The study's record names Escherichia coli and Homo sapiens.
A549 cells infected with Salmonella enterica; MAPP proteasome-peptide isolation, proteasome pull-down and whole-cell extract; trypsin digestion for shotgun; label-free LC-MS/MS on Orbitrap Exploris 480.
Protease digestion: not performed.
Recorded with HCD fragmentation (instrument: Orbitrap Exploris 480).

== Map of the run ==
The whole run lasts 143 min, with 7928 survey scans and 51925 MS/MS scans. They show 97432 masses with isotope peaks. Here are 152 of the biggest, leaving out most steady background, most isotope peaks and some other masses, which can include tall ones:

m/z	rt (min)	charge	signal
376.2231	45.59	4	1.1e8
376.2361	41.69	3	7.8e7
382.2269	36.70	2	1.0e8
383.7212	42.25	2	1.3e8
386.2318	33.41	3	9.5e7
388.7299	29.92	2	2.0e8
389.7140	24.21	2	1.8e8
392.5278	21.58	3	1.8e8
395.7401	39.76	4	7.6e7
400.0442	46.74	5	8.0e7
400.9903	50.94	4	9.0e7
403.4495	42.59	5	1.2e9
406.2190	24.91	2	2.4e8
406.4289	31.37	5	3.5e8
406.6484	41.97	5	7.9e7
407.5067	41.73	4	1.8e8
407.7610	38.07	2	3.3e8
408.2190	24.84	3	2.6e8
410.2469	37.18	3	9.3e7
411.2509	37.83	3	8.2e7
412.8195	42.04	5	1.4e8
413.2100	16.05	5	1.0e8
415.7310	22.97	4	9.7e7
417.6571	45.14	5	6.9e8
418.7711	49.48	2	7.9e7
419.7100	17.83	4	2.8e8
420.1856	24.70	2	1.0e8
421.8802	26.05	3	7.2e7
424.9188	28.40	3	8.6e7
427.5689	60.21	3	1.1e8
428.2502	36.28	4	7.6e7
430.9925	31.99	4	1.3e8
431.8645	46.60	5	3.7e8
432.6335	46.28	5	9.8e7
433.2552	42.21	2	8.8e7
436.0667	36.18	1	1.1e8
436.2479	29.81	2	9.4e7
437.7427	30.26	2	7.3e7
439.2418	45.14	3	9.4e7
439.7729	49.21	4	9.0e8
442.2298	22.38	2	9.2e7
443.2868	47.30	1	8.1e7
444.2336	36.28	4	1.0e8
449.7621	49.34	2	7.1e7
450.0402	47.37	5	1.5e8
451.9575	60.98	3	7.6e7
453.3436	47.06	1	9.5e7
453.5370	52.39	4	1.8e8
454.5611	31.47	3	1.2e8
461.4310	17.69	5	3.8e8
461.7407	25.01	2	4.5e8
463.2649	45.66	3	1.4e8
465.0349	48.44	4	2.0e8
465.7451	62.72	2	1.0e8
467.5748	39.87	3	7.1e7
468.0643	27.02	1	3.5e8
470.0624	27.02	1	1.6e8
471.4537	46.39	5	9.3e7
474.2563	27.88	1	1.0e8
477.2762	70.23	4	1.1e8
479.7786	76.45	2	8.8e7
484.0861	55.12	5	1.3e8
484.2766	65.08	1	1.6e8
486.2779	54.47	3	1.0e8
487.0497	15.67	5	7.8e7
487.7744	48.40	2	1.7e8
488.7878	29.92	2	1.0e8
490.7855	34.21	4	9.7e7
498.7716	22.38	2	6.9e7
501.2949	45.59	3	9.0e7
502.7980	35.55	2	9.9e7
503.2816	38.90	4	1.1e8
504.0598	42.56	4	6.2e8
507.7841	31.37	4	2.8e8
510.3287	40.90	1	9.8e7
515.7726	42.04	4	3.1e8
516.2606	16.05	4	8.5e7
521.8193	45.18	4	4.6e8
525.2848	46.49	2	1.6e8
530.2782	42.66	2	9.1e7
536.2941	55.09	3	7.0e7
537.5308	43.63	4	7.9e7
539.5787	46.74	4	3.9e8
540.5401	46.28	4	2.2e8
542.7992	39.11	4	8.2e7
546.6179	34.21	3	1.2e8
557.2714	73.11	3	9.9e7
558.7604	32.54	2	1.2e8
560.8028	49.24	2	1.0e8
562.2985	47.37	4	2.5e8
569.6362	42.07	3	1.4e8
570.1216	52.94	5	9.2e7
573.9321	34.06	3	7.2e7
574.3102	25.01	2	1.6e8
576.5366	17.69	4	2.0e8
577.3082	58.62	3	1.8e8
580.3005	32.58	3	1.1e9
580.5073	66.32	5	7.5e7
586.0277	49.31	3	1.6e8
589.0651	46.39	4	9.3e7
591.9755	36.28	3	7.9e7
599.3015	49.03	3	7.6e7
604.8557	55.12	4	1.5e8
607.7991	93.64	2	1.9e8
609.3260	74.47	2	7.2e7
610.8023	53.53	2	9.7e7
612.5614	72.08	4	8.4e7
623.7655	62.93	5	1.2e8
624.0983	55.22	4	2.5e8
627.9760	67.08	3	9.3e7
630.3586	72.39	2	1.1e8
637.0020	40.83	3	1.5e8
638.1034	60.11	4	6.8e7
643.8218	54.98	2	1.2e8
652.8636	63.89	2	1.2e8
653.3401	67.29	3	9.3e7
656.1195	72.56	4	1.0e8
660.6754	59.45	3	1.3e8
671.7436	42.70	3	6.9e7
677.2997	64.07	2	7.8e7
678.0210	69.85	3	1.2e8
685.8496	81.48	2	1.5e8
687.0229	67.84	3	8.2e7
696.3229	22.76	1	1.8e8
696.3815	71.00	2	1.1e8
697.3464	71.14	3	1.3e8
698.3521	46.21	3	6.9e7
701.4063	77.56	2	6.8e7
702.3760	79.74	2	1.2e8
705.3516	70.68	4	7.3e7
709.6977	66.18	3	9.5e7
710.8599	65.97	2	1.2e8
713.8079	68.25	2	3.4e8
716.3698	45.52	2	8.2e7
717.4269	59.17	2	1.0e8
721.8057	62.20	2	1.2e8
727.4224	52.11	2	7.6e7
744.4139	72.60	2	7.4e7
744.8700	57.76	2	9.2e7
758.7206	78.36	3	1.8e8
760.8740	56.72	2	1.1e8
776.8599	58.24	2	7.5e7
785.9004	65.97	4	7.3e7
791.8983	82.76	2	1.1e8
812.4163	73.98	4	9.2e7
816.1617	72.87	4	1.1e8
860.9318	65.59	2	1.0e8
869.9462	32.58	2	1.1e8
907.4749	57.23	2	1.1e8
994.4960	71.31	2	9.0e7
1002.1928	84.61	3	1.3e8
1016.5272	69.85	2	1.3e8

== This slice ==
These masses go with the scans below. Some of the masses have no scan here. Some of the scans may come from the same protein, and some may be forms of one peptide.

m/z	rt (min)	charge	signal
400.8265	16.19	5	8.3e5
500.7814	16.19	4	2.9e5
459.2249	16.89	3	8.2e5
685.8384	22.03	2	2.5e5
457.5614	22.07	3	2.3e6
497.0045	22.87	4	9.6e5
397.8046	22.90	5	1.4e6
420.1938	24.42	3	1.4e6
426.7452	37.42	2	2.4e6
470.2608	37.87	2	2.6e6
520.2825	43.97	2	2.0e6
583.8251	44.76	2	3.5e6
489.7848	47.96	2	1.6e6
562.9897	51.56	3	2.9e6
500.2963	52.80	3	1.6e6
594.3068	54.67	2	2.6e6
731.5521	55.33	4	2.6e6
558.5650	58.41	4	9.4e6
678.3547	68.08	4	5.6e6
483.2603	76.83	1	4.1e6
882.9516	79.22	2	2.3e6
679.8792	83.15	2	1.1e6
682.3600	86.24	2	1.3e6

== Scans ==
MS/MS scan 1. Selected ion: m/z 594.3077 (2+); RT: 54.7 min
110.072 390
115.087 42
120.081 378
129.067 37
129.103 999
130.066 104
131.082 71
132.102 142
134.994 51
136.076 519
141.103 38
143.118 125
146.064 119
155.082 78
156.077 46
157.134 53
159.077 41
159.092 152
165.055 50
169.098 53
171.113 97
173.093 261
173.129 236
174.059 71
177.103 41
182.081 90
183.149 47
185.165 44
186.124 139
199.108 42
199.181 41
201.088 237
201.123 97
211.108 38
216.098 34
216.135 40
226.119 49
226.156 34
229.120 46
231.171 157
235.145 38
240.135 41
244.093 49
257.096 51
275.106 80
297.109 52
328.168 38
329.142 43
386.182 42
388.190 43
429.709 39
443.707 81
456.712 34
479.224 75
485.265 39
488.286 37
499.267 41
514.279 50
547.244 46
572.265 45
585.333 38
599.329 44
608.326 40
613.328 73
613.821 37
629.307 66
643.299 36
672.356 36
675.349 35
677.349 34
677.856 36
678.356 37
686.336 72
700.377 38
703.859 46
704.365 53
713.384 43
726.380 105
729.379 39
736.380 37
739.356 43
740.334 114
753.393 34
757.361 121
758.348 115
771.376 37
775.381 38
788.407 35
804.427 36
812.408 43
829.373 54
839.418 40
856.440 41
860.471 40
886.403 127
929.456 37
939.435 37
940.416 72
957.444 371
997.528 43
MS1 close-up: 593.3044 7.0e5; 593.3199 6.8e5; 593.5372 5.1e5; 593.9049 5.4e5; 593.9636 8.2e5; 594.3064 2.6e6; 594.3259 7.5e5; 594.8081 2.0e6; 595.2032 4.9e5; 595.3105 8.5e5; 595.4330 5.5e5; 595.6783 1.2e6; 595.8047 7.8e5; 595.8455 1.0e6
Matched peaks:
132.102: y1 +L
231.171: y2 +V
201.088: b2 +AE
329.142: b3 +Q
572.265: b5 +DK
758.348: b6 +W
886.403: b7 +Q
443.707: b7²⁺
957.444: b8 +A
479.224: b8²⁺
485.265: y8-H2O²⁺
740.334: b6-H2O
939.435: b8-H2O
940.416: b8-NH3
173.093: a2
386.182: int. WQA
514.279: int. KWQA
159.092: imm W
Interpretation: AEQDKWQAVL
Conf.: very strong
Competing matches: none

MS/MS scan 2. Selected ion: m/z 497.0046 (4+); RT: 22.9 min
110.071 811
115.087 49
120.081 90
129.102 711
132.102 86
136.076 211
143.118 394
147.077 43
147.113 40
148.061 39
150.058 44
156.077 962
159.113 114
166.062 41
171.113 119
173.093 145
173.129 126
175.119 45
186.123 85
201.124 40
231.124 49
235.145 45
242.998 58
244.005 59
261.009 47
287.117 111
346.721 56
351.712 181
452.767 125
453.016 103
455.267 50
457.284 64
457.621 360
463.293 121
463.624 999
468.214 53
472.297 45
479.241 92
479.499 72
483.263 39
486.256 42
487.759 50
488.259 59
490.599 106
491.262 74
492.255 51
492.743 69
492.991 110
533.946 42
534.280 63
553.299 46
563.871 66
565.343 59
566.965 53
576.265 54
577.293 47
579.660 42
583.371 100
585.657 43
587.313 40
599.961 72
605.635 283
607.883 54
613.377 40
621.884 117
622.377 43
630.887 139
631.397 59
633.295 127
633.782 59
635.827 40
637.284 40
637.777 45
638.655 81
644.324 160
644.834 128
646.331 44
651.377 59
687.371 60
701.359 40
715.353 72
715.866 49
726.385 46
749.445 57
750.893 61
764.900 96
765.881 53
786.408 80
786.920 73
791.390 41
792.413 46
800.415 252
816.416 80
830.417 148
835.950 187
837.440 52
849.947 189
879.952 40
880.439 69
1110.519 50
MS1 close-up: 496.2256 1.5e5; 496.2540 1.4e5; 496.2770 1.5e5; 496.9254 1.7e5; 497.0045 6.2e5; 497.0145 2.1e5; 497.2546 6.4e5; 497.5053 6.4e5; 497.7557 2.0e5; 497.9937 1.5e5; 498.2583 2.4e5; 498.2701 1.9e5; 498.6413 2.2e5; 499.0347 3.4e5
Matched peaks:
156.077: y1 +H
287.117: y2 +M
576.265: y9²⁺
633.295: y10²⁺ +N
468.214: y11³⁺ +H
765.881: y12²⁺ +K
605.635: y14³⁺ +QR
638.655: y15³⁺ +V
171.113: b2 +AV
455.267: b4 +QR
583.371: b5 +K
800.415: b13²⁺
533.946: b13³⁺
849.947: b14²⁺ +V
566.965: b14³⁺
351.712: b6-H2O²⁺
726.385: b12-NH3²⁺
143.118: a2
492.743: precursor-NH3⁴⁺
110.071: imm H
136.076: imm Y
492.991: precursor-NH3⁴⁺ iso1
534.280: b13³⁺ iso1
Interpretation: AVQRKHNLYRDSMVMH
Conf.: very strong
Competing matches: none

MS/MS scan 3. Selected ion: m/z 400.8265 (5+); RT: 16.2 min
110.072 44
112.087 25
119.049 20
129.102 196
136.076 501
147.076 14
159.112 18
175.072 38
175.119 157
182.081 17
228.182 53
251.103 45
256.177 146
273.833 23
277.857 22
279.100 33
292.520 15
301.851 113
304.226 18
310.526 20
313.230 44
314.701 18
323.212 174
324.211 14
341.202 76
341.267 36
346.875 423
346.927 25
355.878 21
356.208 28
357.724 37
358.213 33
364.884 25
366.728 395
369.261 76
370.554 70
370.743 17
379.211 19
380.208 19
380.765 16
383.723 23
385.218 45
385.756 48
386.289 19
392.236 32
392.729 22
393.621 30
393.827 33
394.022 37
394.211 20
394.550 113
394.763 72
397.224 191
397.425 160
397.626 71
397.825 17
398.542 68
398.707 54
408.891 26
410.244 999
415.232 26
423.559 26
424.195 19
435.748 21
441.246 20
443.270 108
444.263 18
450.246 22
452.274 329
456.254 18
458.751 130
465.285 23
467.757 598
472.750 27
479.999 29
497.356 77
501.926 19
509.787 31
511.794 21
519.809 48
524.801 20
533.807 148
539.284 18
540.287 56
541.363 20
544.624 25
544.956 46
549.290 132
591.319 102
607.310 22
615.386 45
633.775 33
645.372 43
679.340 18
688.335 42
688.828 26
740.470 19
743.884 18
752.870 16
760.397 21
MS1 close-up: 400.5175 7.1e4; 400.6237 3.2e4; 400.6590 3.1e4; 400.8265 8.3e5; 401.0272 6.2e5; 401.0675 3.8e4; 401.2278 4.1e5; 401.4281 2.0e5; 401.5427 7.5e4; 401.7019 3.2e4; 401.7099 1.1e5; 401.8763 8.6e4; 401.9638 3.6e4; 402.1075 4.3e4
Matched peaks:
175.119: y1 +R
323.212: y5²⁺
366.728: y6²⁺ +S
410.244: y7²⁺ +S
273.833: y7³⁺
467.757: y8²⁺ +D
549.290: y9²⁺ +Y
688.335: y11²⁺ +YD
501.926: y12³⁺ +K
544.624: y13³⁺ +K
256.177: b2 +RV
369.261: b3 +L
497.356: b4 +K
313.230: b5²⁺ +K
394.763: b6²⁺ +Y
452.274: b7²⁺ +D
301.851: b7³⁺
533.807: b8²⁺ +Y
356.208: b8³⁺
591.319: b9²⁺ +D
394.550: b9³⁺
423.559: b10³⁺ +S
541.363: y4-NH3
314.701: y5-NH3²⁺
357.724: y6-H2O²⁺
358.213: y6-NH3²⁺
458.751: y8-H2O²⁺
540.287: y9-H2O²⁺
304.226: b5-H2O²⁺
385.756: b6-H2O²⁺
443.270: b7-H2O²⁺
524.801: b8-H2O²⁺
228.182: a2
341.267: a3
397.224: precursor-H2O⁵⁺
397.425: precursor-NH3⁵⁺
147.076: int. SS-CO
175.072: int. SS
251.103: int. YD-CO
279.100: int. YD
112.087: imm R-NH3
136.076: imm Y
397.626: precursor-NH3⁵⁺ iso1
397.825: precursor-NH3⁵⁺ iso2
544.956: y13³⁺ iso1
Interpretation: RVLKKYDYDSSSVRKR
Conf.: very strong
Competing matches: none

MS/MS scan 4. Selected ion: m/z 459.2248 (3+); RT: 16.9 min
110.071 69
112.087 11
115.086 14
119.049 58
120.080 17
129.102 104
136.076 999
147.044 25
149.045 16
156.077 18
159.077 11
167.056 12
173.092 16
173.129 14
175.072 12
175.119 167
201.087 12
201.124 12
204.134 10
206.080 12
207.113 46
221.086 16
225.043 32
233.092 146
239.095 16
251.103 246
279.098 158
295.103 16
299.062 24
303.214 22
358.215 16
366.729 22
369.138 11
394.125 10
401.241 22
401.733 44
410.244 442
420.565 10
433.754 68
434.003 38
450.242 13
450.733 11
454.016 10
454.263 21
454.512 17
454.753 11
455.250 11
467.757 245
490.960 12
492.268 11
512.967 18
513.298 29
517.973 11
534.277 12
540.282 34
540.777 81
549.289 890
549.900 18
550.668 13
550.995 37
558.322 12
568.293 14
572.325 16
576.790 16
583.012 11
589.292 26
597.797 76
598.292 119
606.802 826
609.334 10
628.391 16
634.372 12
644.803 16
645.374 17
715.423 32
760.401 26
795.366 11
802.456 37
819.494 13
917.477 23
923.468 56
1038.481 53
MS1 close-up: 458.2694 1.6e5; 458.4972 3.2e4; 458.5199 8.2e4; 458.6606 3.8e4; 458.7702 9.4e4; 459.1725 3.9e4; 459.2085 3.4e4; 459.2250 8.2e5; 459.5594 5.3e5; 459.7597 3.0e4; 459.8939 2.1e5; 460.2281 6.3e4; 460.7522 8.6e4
Against scan 3, the neutral mass is about 624.44 Da lighter. Recurring here: that scan's y1, y6²⁺, y7²⁺, y8²⁺ and y9²⁺.
Matched peaks:
175.119: y1 +R
303.214: y2 +K
366.729: y6²⁺
410.244: y7²⁺ +S
467.757: y8²⁺ +D
549.289: y9²⁺ +Y
606.802: y10²⁺ +D
279.098: b2 +YD
628.391: y5-NH3
715.423: y6-NH3
358.215: y6-NH3²⁺
802.456: y7-NH3
401.241: y7-H2O²⁺
401.733: y7-NH3²⁺
917.477: y8-NH3
540.282: y9-H2O²⁺
540.777: y9-NH3²⁺
597.797: y10-H2O²⁺
598.292: y10-NH3²⁺
251.103: a2
175.072: int. SS
394.125: int. DYD
112.087: imm R-NH3
136.076: imm Y
Interpretation: YDYDSSSVRKR
Conf.: very strong
Competing matches: none

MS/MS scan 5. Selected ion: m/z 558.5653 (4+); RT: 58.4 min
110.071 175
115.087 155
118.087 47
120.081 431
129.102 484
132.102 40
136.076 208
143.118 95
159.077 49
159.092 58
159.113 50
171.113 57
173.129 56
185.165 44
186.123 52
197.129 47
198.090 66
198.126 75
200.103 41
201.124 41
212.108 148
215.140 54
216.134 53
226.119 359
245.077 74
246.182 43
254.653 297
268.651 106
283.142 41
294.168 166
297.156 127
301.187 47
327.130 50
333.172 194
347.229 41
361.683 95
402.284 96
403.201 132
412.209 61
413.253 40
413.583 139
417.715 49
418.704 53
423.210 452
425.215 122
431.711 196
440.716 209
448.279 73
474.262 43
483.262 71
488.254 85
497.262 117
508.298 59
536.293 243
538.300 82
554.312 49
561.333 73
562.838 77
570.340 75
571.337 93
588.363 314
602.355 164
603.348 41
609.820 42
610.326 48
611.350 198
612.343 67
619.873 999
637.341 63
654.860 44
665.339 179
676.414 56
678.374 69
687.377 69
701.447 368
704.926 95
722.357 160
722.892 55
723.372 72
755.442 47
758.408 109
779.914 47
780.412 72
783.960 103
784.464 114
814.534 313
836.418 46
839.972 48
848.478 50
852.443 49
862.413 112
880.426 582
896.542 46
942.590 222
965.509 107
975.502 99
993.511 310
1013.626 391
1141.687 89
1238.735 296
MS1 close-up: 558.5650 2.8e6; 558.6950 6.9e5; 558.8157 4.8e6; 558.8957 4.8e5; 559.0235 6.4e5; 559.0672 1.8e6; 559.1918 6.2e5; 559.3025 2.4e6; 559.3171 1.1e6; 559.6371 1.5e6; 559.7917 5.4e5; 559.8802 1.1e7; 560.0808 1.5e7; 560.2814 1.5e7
Matched peaks:
118.087: y1 +V
246.182: y2 +K
402.284: y3 +R
588.363: y4 +W
701.447: y5 +L
814.534: y6 +L
942.590: y7 +Q
1013.626: y8 +A
1141.687: y9 +Q
1238.735: y10 +P
619.873: y10²⁺
413.583: y10³⁺
676.414: y11²⁺ +L
704.926: y12²⁺ +G
755.442: y13²⁺ +T
783.960: y14²⁺ +G
848.478: y15²⁺ +E
294.168: b2 +RH
423.210: b3 +E
212.108: b3²⁺
536.293: b4 +I
268.651: b4²⁺
665.339: b5 +E
333.172: b5²⁺
722.357: b6 +G
361.683: b6²⁺
412.209: b7²⁺ +T
880.426: b8 +G
440.716: b8²⁺
993.511: b9 +L
497.262: b9²⁺
609.820: b11²⁺ +PQ
562.838: y9-NH3²⁺
839.972: y15-NH3²⁺
403.201: b7-H2O²⁺
862.413: b8-H2O
431.711: b8-H2O²⁺
975.502: b9-H2O
488.254: b9-H2O²⁺
508.298: a4
637.341: a5
554.312: precursor-NH3⁴⁺
143.118: int. GL-CO
159.077: int. GT
171.113: int. GL
200.103: int. QA
226.119: int. PQ
297.156: int. PQA
413.253: int. LLW
425.215: int. PQAQ
538.300: int. PQAQL
110.071: imm H
159.092: imm W
610.326: b11²⁺ iso1
784.464: y14²⁺ iso1
Interpretation: RHEIEGTGLPQAQLLWRKV
Conf.: very strong
Competing matches: none

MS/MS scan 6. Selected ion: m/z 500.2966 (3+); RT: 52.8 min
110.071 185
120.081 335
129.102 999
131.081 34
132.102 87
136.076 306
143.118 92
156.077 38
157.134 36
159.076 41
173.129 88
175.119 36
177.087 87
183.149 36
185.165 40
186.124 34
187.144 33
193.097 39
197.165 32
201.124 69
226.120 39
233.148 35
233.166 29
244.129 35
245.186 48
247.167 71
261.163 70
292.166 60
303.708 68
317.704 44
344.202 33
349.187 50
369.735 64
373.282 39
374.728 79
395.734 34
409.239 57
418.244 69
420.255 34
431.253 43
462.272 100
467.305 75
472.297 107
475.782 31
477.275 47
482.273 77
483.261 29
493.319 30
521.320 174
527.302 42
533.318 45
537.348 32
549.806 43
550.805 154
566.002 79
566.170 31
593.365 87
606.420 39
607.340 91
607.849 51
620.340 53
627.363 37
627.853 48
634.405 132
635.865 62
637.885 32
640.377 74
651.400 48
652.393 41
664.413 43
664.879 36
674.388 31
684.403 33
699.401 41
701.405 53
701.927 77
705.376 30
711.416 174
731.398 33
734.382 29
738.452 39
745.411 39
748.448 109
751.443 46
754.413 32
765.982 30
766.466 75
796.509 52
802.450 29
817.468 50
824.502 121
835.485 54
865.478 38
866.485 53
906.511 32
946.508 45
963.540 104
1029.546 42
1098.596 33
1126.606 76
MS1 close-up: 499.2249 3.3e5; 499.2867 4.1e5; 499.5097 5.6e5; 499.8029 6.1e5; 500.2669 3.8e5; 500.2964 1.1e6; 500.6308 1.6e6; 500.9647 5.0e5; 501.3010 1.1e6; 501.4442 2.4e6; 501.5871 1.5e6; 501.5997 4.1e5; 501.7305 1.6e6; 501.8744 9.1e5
Matched peaks:
132.102: y1 +L
245.186: y2 +I
373.282: y3 +K
187.144: y3²⁺
593.365: y5 +GY
664.413: y6 +A
751.443: y7 +S
865.478: y8 +N
701.405: y13²⁺
521.320: b5
261.163: b5²⁺
634.405: b6 +I
317.704: b6²⁺
748.448: b7 +N
374.728: b7²⁺
835.485: b8 +S
418.244: b8²⁺
906.511: b9 +A
963.540: b10 +G
482.273: b10²⁺
1126.606: b11 +Y
627.853: b12²⁺ +K
684.403: b13²⁺ +I
817.468: b8-H2O
409.239: b8-H2O²⁺
946.508: b10-NH3
349.187: int. GYK
462.272: int. GYKI
651.400: int. PRAVIN
136.076: imm Y
Interpretation: PPRAVINSAGYKIL
Conf.: very strong
Competing matches: none

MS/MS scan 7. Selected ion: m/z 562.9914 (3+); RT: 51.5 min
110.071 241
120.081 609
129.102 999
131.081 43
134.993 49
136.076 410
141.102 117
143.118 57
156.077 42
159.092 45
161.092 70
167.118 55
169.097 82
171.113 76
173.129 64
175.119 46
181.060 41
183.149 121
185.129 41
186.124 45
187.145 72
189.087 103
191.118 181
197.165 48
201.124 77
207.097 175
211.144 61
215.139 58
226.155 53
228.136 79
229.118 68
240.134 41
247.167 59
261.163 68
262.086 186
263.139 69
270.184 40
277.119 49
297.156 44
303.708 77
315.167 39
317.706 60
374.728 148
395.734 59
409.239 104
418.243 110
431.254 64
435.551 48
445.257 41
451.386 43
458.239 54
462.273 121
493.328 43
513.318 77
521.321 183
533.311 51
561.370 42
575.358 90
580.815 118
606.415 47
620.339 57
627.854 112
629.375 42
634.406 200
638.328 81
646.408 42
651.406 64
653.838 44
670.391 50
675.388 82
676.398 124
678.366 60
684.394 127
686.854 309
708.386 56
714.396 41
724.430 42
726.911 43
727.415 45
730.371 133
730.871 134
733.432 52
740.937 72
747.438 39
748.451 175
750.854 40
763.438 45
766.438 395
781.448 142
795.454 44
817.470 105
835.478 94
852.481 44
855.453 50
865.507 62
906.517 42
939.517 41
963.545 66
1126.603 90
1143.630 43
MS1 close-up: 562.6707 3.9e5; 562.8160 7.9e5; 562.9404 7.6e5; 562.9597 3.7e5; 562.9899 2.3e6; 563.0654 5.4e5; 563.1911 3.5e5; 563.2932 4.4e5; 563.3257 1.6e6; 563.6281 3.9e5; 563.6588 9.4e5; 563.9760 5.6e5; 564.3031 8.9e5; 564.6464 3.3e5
Relative to scan 6, the neutral mass is about 188.08 Da heavier. The peaks in common include scan 6's b7²⁺, b8, b8²⁺, b9, b10, b11, b12²⁺ and b13²⁺. Shifted by that mass, divided by the ion's charge: scan 6's y5 to 781.448 (y7 here), y6 to 852.481 (y8 here), y7 to 939.517 (y9 here), y13²⁺ to 795.454 (y15²⁺ here).
Matched peaks:
207.097: y2 +TS
724.430: y6
781.448: y7 +G
852.481: y8 +A
939.517: y9 +S
795.454: y15²⁺
521.321: b5
261.163: b5²⁺
634.406: b6 +I
317.706: b6²⁺
748.451: b7 +N
374.728: b7²⁺
835.478: b8 +S
418.243: b8²⁺
906.517: b9 +A
963.545: b10 +G
1126.603: b11 +Y
627.854: b12²⁺ +K
684.394: b13²⁺ +I
740.937: b14²⁺ +L
189.087: y2-H2O
763.438: y7-H2O
817.470: b8-H2O
409.239: b8-H2O²⁺
675.388: b13-H2O²⁺
167.118: a2
493.328: a5
297.156: int. INS-H2O
315.167: int. INS
462.273: int. GYKI
136.076: imm Y
Interpretation: PPRAVINSAGYKILTS
Conf.: very strong
Competing matches: none

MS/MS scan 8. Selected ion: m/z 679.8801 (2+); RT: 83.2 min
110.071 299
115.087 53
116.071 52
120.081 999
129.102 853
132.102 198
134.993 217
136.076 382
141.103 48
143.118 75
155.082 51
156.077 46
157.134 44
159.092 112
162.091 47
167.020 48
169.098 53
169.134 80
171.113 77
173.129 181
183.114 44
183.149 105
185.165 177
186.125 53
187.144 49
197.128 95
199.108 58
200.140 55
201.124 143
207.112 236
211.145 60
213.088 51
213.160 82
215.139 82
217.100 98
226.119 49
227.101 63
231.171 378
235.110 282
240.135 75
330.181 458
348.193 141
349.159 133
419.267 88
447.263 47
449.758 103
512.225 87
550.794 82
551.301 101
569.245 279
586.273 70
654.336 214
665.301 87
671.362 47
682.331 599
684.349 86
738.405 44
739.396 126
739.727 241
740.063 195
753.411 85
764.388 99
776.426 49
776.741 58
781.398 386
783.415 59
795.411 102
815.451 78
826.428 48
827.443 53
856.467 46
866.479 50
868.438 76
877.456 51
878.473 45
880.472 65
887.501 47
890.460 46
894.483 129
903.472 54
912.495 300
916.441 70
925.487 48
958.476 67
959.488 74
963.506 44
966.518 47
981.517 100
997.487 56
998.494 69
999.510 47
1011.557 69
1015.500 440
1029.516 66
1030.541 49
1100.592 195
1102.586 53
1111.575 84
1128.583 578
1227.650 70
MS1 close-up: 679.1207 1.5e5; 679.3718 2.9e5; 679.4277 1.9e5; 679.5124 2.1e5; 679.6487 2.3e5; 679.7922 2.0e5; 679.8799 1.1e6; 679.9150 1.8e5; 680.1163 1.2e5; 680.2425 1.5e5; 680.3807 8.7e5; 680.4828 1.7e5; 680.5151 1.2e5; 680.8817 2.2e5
Matched peaks:
132.102: y1 +L
231.171: y2 +V
815.451: y7
912.495: y8 +P
1011.557: y9 +V
235.110: b2 +FS
348.193: b3 +L
447.263: b4 +V
795.411: b7 +PHN
958.476: b8 +Y
1015.500: b9 +G
1128.583: b10 +L
1227.650: b11 +V
213.160: y2-H2O
217.100: b2-H2O
330.181: b3-H2O
997.487: b9-H2O
207.112: a2
419.267: a4
1100.592: a10
671.362: precursor-NH3²⁺
512.225: int. PHNY
569.245: int. PHNYG
682.331: int. PHNYGL
110.071: imm H
120.081: imm F
136.076: imm Y
998.494: b9-H2O iso1
Interpretation: FSLVPHNYGLVL
Conf.: very strong
Competing matches: none

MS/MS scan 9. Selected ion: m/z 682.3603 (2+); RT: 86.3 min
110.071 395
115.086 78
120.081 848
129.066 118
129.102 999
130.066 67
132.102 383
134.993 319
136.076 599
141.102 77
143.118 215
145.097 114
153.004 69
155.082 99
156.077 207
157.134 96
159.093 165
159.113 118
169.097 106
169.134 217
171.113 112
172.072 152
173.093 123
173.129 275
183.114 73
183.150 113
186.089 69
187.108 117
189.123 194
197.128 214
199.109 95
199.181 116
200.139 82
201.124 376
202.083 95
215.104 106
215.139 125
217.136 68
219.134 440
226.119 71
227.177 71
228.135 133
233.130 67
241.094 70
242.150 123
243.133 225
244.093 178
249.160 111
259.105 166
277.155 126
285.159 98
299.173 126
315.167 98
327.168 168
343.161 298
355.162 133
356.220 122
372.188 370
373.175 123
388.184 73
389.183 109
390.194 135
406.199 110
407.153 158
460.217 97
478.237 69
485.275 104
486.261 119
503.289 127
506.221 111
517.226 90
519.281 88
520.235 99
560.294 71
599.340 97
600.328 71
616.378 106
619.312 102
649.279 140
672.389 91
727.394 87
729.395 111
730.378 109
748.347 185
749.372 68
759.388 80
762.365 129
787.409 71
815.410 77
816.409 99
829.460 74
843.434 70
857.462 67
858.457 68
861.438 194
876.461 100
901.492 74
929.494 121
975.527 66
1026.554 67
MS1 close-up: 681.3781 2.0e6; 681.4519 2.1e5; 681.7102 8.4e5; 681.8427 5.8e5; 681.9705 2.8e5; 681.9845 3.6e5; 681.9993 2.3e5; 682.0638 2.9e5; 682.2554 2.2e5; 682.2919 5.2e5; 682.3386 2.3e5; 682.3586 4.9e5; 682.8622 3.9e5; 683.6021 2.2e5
Matched peaks:
132.102: y1 +L
219.134: y2 +S
390.194: y4 +GN
503.289: y5 +I
616.378: y6 +L
215.104: b2 +VD
343.161: b3 +Q
506.221: b4 +Y
619.312: b5 +L
748.347: b6 +E
861.438: b7 +L
201.124: y2-H2O
372.188: y4-H2O
373.175: y4-NH3
485.275: y5-H2O
486.261: y5-NH3
599.340: y6-NH3
727.394: y7-H2O
843.434: b7-H2O
187.108: a2
315.167: a3
241.094: int. GNS-H2O
259.105: int. GNS
356.220: int. LEL
388.184: int. YLE-H2O
406.199: int. YLE
519.281: int. YLEL
136.076: imm Y
Interpretation: VDQYLELIGNSL
Conf.: very strong
Competing matches: none

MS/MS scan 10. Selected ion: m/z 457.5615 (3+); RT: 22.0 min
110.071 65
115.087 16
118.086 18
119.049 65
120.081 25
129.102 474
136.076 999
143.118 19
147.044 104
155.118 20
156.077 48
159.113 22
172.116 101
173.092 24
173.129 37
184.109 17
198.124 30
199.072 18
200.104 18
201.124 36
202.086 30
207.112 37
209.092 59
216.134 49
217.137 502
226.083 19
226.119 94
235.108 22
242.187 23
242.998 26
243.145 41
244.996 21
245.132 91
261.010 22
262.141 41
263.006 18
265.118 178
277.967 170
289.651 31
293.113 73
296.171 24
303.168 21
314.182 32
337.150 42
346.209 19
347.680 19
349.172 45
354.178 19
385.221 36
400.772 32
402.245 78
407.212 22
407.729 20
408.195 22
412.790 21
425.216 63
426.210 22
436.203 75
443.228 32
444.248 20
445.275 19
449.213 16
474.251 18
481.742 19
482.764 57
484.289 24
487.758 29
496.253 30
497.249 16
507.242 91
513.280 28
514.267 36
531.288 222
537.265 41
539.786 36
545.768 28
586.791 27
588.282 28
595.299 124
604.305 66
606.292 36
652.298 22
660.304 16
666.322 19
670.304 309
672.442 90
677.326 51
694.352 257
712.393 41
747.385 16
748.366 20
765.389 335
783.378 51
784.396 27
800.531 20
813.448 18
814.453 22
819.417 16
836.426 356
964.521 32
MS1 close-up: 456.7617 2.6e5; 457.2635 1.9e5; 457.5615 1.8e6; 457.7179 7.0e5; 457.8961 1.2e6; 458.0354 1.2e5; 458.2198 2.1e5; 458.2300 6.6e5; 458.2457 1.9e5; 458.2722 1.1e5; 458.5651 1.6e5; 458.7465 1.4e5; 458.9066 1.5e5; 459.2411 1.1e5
Matched peaks:
118.086: y1 +V
402.245: y3 +RQ
531.288: y4 +E
694.352: y5 +Y
347.680: y5²⁺
765.389: y6 +A
836.426: y7 +A
964.521: y8 +K
482.764: y8²⁺
539.786: y9²⁺ +N
604.305: y10²⁺ +E
293.113: b2 +YE
606.292: b5 +NKA
677.326: b6 +A
385.221: y3-NH3
513.280: y4-H2O
514.267: y4-NH3
747.385: y6-H2O
748.366: y6-NH3
474.251: y8-NH3²⁺
595.299: y10-H2O²⁺
588.282: b5-H2O
660.304: b6-NH3
265.118: a2
207.112: int. AY-CO
235.108: int. AY
243.145: int. NK
314.182: int. NKA
449.213: int. YER
136.076: imm Y
Interpretation: YENKAAYERQV
Conf.: very strong
Competing matches: none
Another precursor seems to contribute: MIYASSKD/2 at m/z 457.72, with b2 245.132, y2 262.141, y3 349.172, b3 408.195, y4 436.203, y5 507.242, y6 670.304

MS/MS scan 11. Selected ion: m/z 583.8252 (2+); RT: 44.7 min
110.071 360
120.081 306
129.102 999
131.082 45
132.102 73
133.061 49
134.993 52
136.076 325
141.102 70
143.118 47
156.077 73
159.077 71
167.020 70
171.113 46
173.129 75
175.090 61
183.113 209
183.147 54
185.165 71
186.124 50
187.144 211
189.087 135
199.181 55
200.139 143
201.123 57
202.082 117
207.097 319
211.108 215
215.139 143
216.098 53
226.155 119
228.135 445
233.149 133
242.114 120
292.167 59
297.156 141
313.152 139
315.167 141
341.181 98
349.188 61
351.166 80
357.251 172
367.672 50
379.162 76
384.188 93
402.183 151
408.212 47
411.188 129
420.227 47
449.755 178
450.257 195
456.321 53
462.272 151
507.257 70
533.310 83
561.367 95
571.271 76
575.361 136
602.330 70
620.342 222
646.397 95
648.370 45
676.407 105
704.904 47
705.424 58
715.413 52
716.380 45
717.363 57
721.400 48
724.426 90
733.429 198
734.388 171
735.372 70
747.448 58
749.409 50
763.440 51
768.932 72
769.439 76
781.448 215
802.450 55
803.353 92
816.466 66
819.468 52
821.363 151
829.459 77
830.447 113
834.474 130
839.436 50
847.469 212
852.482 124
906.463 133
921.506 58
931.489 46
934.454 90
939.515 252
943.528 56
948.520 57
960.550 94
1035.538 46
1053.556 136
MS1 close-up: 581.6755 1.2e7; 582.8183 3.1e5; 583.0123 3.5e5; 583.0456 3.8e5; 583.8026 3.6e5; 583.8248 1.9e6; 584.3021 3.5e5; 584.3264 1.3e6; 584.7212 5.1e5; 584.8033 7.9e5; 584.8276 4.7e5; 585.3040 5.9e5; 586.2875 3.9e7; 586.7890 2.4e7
Against scan 7, the neutral mass is about 520.32 Da lighter. The peaks in common include scan 7's y2, y6, y7, y8 and y9. Shifted by that mass: scan 7's b7 to 228.135 (b2 here), b8 to 315.167 (b3 here).
Matched peaks:
207.097: y2 +TS
561.367: y5 +KIL
724.426: y6 +Y
781.448: y7 +G
852.482: y8 +A
939.515: y9 +S
1053.556: y10 +N
228.135: b2 +IN
315.167: b3 +S
734.388: b7
847.469: b8 +I
960.550: b9 +L
189.087: y2-H2O
763.440: y7-H2O
834.474: y8-H2O
921.506: y9-H2O
1035.538: y10-H2O
211.108: b2-NH3
297.156: b3-H2O
716.380: b7-H2O
717.363: b7-NH3
829.459: b8-H2O
830.447: b8-NH3
943.528: b9-NH3
200.139: a2
216.098: int. SAG
349.188: int. GYK
379.162: int. SAGY
420.227: int. AGYK
456.321: int. KILT
462.272: int. GYKI
136.076: imm Y
Interpretation: INSAGYKILTS
Conf.: very strong
Competing matches: none

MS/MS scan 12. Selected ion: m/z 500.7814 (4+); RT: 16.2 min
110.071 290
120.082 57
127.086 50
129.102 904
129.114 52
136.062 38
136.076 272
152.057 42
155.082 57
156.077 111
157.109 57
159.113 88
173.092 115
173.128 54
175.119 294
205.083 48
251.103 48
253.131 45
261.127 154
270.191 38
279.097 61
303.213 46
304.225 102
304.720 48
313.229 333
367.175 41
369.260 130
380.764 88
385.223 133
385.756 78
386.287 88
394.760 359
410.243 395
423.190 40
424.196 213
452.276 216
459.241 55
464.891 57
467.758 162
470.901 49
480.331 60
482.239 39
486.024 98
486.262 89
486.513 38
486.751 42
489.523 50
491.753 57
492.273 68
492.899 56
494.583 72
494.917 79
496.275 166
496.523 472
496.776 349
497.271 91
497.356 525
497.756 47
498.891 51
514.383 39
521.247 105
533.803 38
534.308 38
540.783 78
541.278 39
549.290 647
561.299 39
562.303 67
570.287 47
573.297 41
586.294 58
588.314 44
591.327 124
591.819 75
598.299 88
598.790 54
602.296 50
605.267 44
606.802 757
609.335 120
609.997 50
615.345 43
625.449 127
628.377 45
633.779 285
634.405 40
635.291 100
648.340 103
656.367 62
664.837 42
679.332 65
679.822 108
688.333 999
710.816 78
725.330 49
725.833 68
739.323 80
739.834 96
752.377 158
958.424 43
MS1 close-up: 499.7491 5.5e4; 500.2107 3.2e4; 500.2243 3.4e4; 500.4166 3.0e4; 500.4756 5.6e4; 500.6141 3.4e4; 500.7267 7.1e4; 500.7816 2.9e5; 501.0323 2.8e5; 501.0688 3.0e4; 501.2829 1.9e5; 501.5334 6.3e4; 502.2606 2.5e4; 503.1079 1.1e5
The same neutral mass as scan 3, at another charge and at about the same time. Recurring here: that scan's b6²⁺, b7²⁺, b8²⁺, y1, y7²⁺, y8²⁺, y9²⁺ and y11²⁺.
Matched peaks:
175.119: y1 +R
303.213: y2 +K
410.243: y7²⁺
467.758: y8²⁺ +D
549.290: y9²⁺ +Y
606.802: y10²⁺ +D
688.333: y11²⁺ +Y
752.377: y12²⁺ +K
615.345: y15³⁺ +VLK
369.260: b3 +RVL
497.356: b4 +K
625.449: b5 +K
313.229: b5²⁺
394.760: b6²⁺ +Y
452.276: b7²⁺ +D
533.803: b8²⁺ +Y
609.335: b15³⁺
157.109: y1-H2O
459.241: y8-NH3²⁺
679.332: y11-H2O²⁺
679.822: y11-NH3²⁺
480.331: b4-NH3
304.225: b5-H2O²⁺
385.756: b6-H2O²⁺
129.114: a1
496.275: precursor-H2O⁴⁺
496.523: precursor-NH3⁴⁺
251.103: int. YD-CO
279.097: int. YD
136.076: imm Y
496.776: precursor-NH3⁴⁺ iso1
534.308: b8²⁺ iso1
Interpretation: RVLKKYDYDSSSVRKR
Conf.: very strong
Competing matches: none

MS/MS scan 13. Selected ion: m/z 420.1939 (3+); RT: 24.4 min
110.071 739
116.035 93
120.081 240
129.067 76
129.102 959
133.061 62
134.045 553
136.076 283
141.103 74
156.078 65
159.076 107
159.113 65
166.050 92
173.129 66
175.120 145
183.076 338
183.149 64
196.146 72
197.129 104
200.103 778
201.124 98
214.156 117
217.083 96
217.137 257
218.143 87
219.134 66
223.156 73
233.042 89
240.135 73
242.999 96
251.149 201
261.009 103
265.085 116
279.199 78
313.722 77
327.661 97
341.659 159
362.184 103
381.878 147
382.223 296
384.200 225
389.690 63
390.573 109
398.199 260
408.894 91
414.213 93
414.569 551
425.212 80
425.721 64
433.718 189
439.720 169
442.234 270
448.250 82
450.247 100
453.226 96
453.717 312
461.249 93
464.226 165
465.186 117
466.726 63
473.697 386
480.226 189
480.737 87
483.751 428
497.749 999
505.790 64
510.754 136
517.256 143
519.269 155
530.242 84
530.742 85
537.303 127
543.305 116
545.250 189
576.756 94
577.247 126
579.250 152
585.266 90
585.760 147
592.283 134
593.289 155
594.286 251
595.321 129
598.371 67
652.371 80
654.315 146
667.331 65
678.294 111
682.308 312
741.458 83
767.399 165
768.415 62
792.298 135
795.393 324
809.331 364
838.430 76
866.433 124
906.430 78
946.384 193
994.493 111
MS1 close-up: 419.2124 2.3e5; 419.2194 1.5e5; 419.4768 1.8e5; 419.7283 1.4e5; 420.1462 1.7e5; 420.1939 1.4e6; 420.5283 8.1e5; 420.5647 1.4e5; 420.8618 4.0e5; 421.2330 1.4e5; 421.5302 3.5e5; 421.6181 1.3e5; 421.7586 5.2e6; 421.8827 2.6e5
Matched peaks:
134.045: y1 +D
265.085: y2 +M
678.294: y5 +REQ
809.331: y6 +M
946.384: y7 +H
473.697: y7²⁺
530.242: y8²⁺ +I
200.103: b2 +AQ
450.247: b4 +IH
866.433: b7 +MRE
433.718: b7²⁺
994.493: b8 +Q
497.749: b8²⁺
116.035: y1-H2O
792.298: y6-NH3
465.186: y7-NH3²⁺
585.266: y9-H2O²⁺
585.760: y9-NH3²⁺
183.076: b2-NH3
425.212: b7-NH3²⁺
414.213: int. REQ
545.250: int. MREQ
110.071: imm H
530.742: y8²⁺ iso1
Interpretation: AQIHMREQMD
Conf.: very strong
Competing matches: none

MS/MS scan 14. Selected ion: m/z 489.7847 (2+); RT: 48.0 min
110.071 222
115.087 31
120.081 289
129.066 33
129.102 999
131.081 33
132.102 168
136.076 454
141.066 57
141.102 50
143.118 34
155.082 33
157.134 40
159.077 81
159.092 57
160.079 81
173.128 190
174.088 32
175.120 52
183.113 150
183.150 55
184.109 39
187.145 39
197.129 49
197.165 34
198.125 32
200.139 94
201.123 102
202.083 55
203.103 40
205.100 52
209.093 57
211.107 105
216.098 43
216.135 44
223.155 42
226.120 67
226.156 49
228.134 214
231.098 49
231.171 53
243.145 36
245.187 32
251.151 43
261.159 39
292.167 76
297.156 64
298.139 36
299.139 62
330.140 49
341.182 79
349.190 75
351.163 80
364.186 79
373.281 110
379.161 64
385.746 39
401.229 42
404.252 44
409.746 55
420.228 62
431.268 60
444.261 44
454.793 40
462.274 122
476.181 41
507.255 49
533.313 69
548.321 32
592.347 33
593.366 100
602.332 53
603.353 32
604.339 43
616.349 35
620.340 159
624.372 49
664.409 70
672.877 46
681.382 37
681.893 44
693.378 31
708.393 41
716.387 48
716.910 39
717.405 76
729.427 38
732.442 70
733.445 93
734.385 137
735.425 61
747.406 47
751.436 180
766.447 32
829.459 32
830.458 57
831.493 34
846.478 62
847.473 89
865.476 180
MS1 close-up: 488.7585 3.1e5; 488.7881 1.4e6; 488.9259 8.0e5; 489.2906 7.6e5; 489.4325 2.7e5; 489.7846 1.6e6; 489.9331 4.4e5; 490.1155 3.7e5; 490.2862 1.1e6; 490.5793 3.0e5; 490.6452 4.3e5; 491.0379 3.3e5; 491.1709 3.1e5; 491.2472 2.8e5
Compared with scan 11, the neutral mass is about 188.08 Da lighter. Shared peaks include that scan's b2, b7 and b8. Moved by the same mass: that scan's y5 to 373.281 (y3 here), y7 to 593.366 (y5 here), y8 to 664.409 (y6 here), y9 to 751.436 (y7 here), y10 to 865.476 (y8 here).
Matched peaks:
132.102: y1 +L
245.187: y2 +I
373.281: y3 +K
593.366: y5 +GY
664.409: y6 +A
751.436: y7 +S
865.476: y8 +N
228.134: b2 +IN
734.385: b7
847.473: b8 +I
211.107: b2-NH3
297.156: b3-H2O
298.139: b3-NH3
829.459: b8-H2O
200.139: a2
216.098: int. SAG
330.140: int. NSAG
349.190: int. GYK
379.161: int. SAGY
420.228: int. AGYK
462.274: int. GYKI
136.076: imm Y
Interpretation: INSAGYKIL
Conf.: very strong
Competing matches: none

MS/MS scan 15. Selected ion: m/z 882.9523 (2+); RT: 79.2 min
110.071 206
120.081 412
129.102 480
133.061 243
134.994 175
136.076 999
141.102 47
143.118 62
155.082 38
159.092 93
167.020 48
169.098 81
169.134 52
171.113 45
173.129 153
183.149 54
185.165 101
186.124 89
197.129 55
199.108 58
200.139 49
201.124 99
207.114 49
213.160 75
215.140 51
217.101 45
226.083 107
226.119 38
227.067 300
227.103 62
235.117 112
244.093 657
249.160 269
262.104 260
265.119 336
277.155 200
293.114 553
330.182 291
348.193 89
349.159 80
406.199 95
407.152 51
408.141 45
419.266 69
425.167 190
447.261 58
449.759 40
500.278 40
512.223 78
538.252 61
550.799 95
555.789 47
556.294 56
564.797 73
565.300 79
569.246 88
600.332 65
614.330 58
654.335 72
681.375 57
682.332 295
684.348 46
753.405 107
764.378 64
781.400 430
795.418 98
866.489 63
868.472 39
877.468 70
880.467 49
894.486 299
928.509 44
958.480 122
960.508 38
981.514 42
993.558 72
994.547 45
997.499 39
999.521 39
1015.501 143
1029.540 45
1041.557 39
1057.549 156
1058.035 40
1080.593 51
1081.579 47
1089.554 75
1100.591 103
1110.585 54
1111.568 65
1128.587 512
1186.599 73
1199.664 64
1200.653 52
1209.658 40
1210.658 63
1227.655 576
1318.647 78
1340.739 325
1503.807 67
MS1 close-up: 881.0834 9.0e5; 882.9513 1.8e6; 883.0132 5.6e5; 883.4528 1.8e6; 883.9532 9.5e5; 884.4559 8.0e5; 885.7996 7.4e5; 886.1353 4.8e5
Compared with scan 8, this peptide measures about 406.14 Da heavier. Recurring here: scan 8's b3, b4, b7, b8, b9, b10 and b11. Shifted by that mass: that scan's y1 to 538.252 (y4 here), y8 to 1318.647 (y11 here).
Matched peaks:
133.061: y1 +N
262.104: y2 +E
425.167: y3 +Y
538.252: y4 +L
1318.647: y11
348.193: b3 +FSL
447.261: b4 +V
681.375: b6 +PH
795.418: b7 +N
958.480: b8 +Y
1015.501: b9 +G
1128.587: b10 +L
564.797: b10²⁺
1227.655: b11 +V
614.330: b11²⁺
1340.739: b12 +L
1503.807: b13 +Y
244.093: y2-H2O
408.141: y3-NH3
330.182: b3-H2O
997.499: b9-H2O
1110.585: b10-H2O
1111.568: b10-NH3
555.789: b10-H2O²⁺
207.114: a2
419.266: a4
1100.591: a10
1199.664: a11
143.118: int. GL-CO
169.134: int. VP-CO
171.113: int. GL
173.129: int. SL-CO
185.165: int. LV-CO
197.129: int. VP
201.124: int. SL
213.160: int. LV
249.160: int. LY-CO
265.119: int. YE-CO
277.155: int. LY
293.114: int. YE
406.199: int. LYE
512.223: int. PHNY
569.246: int. PHNYG
682.332: int. PHNYGL
110.071: imm H
120.081: imm F
136.076: imm Y
556.294: b10-H2O²⁺ iso1
565.300: b10²⁺ iso1
Interpretation: FSLVPHNYGLVLYEN
Conf.: very strong
Competing matches: none

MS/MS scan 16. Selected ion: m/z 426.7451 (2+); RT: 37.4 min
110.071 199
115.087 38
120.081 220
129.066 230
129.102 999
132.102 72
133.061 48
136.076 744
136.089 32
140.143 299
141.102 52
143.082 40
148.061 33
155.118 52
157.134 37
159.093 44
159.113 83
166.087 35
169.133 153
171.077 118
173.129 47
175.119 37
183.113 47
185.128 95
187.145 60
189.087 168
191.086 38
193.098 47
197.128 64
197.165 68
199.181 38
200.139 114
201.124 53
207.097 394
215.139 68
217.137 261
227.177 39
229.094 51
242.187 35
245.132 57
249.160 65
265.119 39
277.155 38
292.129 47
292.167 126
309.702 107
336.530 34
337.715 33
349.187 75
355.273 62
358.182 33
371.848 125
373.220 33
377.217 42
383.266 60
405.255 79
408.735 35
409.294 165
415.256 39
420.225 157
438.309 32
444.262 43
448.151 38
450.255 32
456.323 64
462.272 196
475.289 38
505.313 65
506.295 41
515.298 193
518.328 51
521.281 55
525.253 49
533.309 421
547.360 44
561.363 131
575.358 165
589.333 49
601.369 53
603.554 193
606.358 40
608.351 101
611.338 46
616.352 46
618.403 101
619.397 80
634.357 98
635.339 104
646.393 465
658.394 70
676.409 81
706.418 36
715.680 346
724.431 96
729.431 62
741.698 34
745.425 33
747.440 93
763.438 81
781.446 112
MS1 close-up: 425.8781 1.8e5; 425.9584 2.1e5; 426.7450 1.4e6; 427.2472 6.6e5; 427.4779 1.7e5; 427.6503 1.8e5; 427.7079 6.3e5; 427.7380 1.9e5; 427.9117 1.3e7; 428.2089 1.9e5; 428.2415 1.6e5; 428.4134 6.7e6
Against scan 11, the neutral mass is about 314.16 Da lighter. Shared peaks include scan 11's y2, y5, y6 and y7. Shifted by that mass: that scan's b7 to 420.225 (b4 here), b8 to 533.309 (b5 here), b9 to 646.393 (b6 here).
Matched peaks:
207.097: y2 +TS
561.363: y5 +KIL
724.431: y6 +Y
781.446: y7 +G
129.066: b2 +AG
292.129: b3 +Y
420.225: b4 +K
533.309: b5 +I
646.393: b6 +L
747.440: b7 +T
189.087: y2-H2O
415.256: y4-H2O
706.418: y6-H2O
763.438: y7-H2O
515.298: b5-H2O
729.431: b7-H2O
505.313: a5
349.187: int. GYK
355.273: int. KIL
462.272: int. GYKI
136.076: imm Y
Interpretation: AGYKILTS
Conf.: very strong
Competing matches: none

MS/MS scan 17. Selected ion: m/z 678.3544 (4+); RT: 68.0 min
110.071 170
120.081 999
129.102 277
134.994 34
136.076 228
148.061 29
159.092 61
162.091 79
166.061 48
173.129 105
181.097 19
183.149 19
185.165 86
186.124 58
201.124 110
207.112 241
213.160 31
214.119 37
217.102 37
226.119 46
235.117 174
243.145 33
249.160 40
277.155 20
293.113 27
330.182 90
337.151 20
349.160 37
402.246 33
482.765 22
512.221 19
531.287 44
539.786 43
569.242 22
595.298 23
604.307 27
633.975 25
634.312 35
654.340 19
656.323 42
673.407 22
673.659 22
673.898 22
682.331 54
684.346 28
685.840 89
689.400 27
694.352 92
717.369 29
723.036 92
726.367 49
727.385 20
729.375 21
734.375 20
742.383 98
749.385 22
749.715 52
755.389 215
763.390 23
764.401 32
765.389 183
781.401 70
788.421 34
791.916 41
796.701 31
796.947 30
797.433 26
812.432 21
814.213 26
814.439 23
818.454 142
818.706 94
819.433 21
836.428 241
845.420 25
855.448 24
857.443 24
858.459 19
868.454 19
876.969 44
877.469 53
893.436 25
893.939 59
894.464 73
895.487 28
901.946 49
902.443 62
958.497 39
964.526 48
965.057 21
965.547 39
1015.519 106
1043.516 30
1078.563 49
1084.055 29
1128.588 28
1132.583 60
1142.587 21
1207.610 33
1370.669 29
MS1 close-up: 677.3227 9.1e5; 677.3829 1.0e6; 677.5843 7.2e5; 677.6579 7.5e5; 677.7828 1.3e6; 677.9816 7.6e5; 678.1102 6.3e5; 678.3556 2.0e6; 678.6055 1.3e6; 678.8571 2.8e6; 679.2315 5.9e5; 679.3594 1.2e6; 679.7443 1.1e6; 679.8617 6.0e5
Relative to scan 15, the neutral mass is about 945.50 Da heavier. The peaks in common include that scan's b10. Moved by the same mass: that scan's y1 to 1078.563 (y9 here), y2 to 1207.610 (y10 here), y3 to 1370.669 (y11 here).
Matched peaks:
402.246: y3 +RQV
531.287: y4 +E
694.352: y5 +Y
765.389: y6 +A
836.428: y7 +A
964.526: y8 +K
482.765: y8²⁺
1078.563: y9 +N
539.786: y9²⁺
1207.610: y10 +E
604.307: y10²⁺
1370.669: y11 +Y
685.840: y11²⁺
742.383: y12²⁺ +L
791.916: y13²⁺ +V
876.969: y15²⁺ +GL
1084.055: y18²⁺ +HNY
723.036: y18³⁺
1132.583: y19²⁺ +P
755.389: y19³⁺
788.421: y20³⁺ +V
1128.588: b10
727.385: b19³⁺
595.298: y10-H2O²⁺
868.454: y15-NH3²⁺
330.182: b3-H2O
207.112: a2
173.129: int. SL-CO
185.165: int. LV-CO
201.124: int. SL
213.160: int. LV
235.117: int. PH
243.145: int. NK
249.160: int. LY-CO
277.155: int. LY
293.113: int. YE
349.160: int. PHN
682.331: int. PHNYGL
110.071: imm H
120.081: imm F
136.076: imm Y
877.469: y15²⁺ iso1
Interpretation: FSLVPHNYGLVLYENKAAYERQV
Conf.: very strong
Competing matches: none

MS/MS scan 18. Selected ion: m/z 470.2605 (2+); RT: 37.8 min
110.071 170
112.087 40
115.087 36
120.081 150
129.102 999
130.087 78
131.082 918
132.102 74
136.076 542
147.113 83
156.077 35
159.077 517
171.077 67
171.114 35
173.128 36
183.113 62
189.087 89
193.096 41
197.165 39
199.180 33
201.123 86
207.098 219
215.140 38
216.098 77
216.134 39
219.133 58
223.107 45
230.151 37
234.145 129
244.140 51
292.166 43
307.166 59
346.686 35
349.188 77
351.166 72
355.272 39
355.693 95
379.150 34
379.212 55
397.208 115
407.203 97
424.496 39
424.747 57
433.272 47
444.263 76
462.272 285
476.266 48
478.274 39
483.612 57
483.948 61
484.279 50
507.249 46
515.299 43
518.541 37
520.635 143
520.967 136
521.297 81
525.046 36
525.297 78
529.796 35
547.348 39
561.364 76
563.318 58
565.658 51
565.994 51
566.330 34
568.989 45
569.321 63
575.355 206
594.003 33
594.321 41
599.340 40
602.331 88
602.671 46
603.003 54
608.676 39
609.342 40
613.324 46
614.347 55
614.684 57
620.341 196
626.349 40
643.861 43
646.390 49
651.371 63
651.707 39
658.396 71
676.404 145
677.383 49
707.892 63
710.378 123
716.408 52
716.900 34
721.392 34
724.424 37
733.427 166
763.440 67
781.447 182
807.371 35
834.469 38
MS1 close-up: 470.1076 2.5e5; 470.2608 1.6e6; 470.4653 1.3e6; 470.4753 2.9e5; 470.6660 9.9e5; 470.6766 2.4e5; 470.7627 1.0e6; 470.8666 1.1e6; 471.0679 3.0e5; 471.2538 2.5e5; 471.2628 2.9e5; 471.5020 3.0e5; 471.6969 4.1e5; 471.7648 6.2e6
Relative to scan 16, the neutral mass is about 87.03 Da heavier. Shared peaks include scan 16's y2, y5, y6 and y7. Shifted by that mass: scan 16's b2 to 216.098 (b3 here), b5 to 620.341 (b6 here), b6 to 733.427 (b7 here), b7 to 834.469 (b8 here).
Matched peaks:
207.098: y2 +TS
561.364: y5 +KIL
724.424: y6 +Y
781.447: y7 +G
159.077: b2 +SA
216.098: b3 +G
620.341: b6 +YKI
733.427: b7 +L
834.469: b8 +T
189.087: y2-H2O
763.440: y7-H2O
602.331: b6-H2O
131.082: a2
349.188: int. GYK
355.272: int. KIL
462.272: int. GYKI
136.076: imm Y
Interpretation: SAGYKILTS
Conf.: very strong
Competing matches: none

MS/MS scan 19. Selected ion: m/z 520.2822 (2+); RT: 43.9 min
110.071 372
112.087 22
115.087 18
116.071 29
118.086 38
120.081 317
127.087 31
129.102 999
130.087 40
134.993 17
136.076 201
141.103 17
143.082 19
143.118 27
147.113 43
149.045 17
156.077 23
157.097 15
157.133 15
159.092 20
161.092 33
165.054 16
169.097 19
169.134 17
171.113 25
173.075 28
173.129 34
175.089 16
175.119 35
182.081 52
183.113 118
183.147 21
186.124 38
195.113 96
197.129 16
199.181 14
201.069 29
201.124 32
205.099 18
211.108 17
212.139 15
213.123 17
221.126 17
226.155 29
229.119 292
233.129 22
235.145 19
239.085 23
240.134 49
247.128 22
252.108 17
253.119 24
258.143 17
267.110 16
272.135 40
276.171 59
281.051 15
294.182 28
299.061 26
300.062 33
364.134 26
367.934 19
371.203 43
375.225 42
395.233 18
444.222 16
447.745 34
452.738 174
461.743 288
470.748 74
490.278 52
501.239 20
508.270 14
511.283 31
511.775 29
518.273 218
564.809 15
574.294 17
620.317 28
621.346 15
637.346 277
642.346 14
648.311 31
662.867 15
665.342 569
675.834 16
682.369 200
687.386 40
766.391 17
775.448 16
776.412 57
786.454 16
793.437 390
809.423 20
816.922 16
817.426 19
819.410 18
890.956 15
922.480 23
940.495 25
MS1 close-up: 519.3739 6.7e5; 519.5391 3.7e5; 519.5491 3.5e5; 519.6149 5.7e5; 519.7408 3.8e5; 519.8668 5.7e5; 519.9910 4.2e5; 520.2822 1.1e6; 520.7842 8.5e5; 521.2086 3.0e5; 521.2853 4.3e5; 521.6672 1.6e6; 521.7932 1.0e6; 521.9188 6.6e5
Matched peaks:
118.086: y1 +V
247.128: y2 +E
375.225: y3 +K
272.135: b2 +RD
371.203: b3 +V
518.273: b4 +F
665.342: b5 +F
793.437: b6 +K
922.480: b7 +E
461.743: b7²⁺
229.119: y2-H2O
648.311: b5-NH3
776.412: b6-NH3
452.738: b7-H2O²⁺
490.278: a4
637.346: a5
511.283: precursor-H2O²⁺
511.775: precursor-NH3²⁺
112.087: imm R-NH3
120.081: imm F
Interpretation: RDVFFKEV
Conf.: very strong
Competing matches: none

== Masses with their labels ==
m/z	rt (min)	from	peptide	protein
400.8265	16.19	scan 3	RVLKKYDYDSSSVRKR	NIBAN2
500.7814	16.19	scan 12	RVLKKYDYDSSSVRKR	NIBAN2
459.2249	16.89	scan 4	YDYDSSSVRKR	NIBAN2
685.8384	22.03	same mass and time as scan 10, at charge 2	YENKAAYERQV	NIBAN2
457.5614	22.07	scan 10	YENKAAYERQV	NIBAN2
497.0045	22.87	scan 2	AVQRKHNLYRDSMVMH	NIBAN2
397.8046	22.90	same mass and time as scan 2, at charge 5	AVQRKHNLYRDSMVMH	NIBAN2
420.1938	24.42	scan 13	AQIHMREQMD	NIBAN2
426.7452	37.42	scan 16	AGYKILTS	NIBAN2
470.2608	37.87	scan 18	SAGYKILTS	NIBAN2
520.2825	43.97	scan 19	RDVFFKEV	NIBAN2
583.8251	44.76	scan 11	INSAGYKILTS	NIBAN2
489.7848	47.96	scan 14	INSAGYKIL	NIBAN2
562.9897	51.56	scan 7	PPRAVINSAGYKILTS	NIBAN2
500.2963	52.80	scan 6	PPRAVINSAGYKIL	NIBAN2
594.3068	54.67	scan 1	AEQDKWQAVL	NIBAN2
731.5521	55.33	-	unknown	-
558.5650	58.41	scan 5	RHEIEGTGLPQAQLLWRKV	NIBAN2
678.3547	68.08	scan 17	FSLVPHNYGLVLYENKAAYERQV	NIBAN2
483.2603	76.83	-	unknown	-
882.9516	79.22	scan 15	FSLVPHNYGLVLYEN	NIBAN2
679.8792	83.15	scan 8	FSLVPHNYGLVL	NIBAN2
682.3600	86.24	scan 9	VDQYLELIGNSL	NIBAN2

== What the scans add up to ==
- Scans 1, 2, 3, 4, 5, 6, 7, 8, 9, 10, 11, 12, 13, 14, 15, 16, 17, 18 and 19: 18 peptides of Protein Niban 2 (NIBAN2, Q96TA1). These scans cover residues 45-63, 89-139, 178-187, 362-369, 433-442, 475-490 and 557-572 of its 746 residues.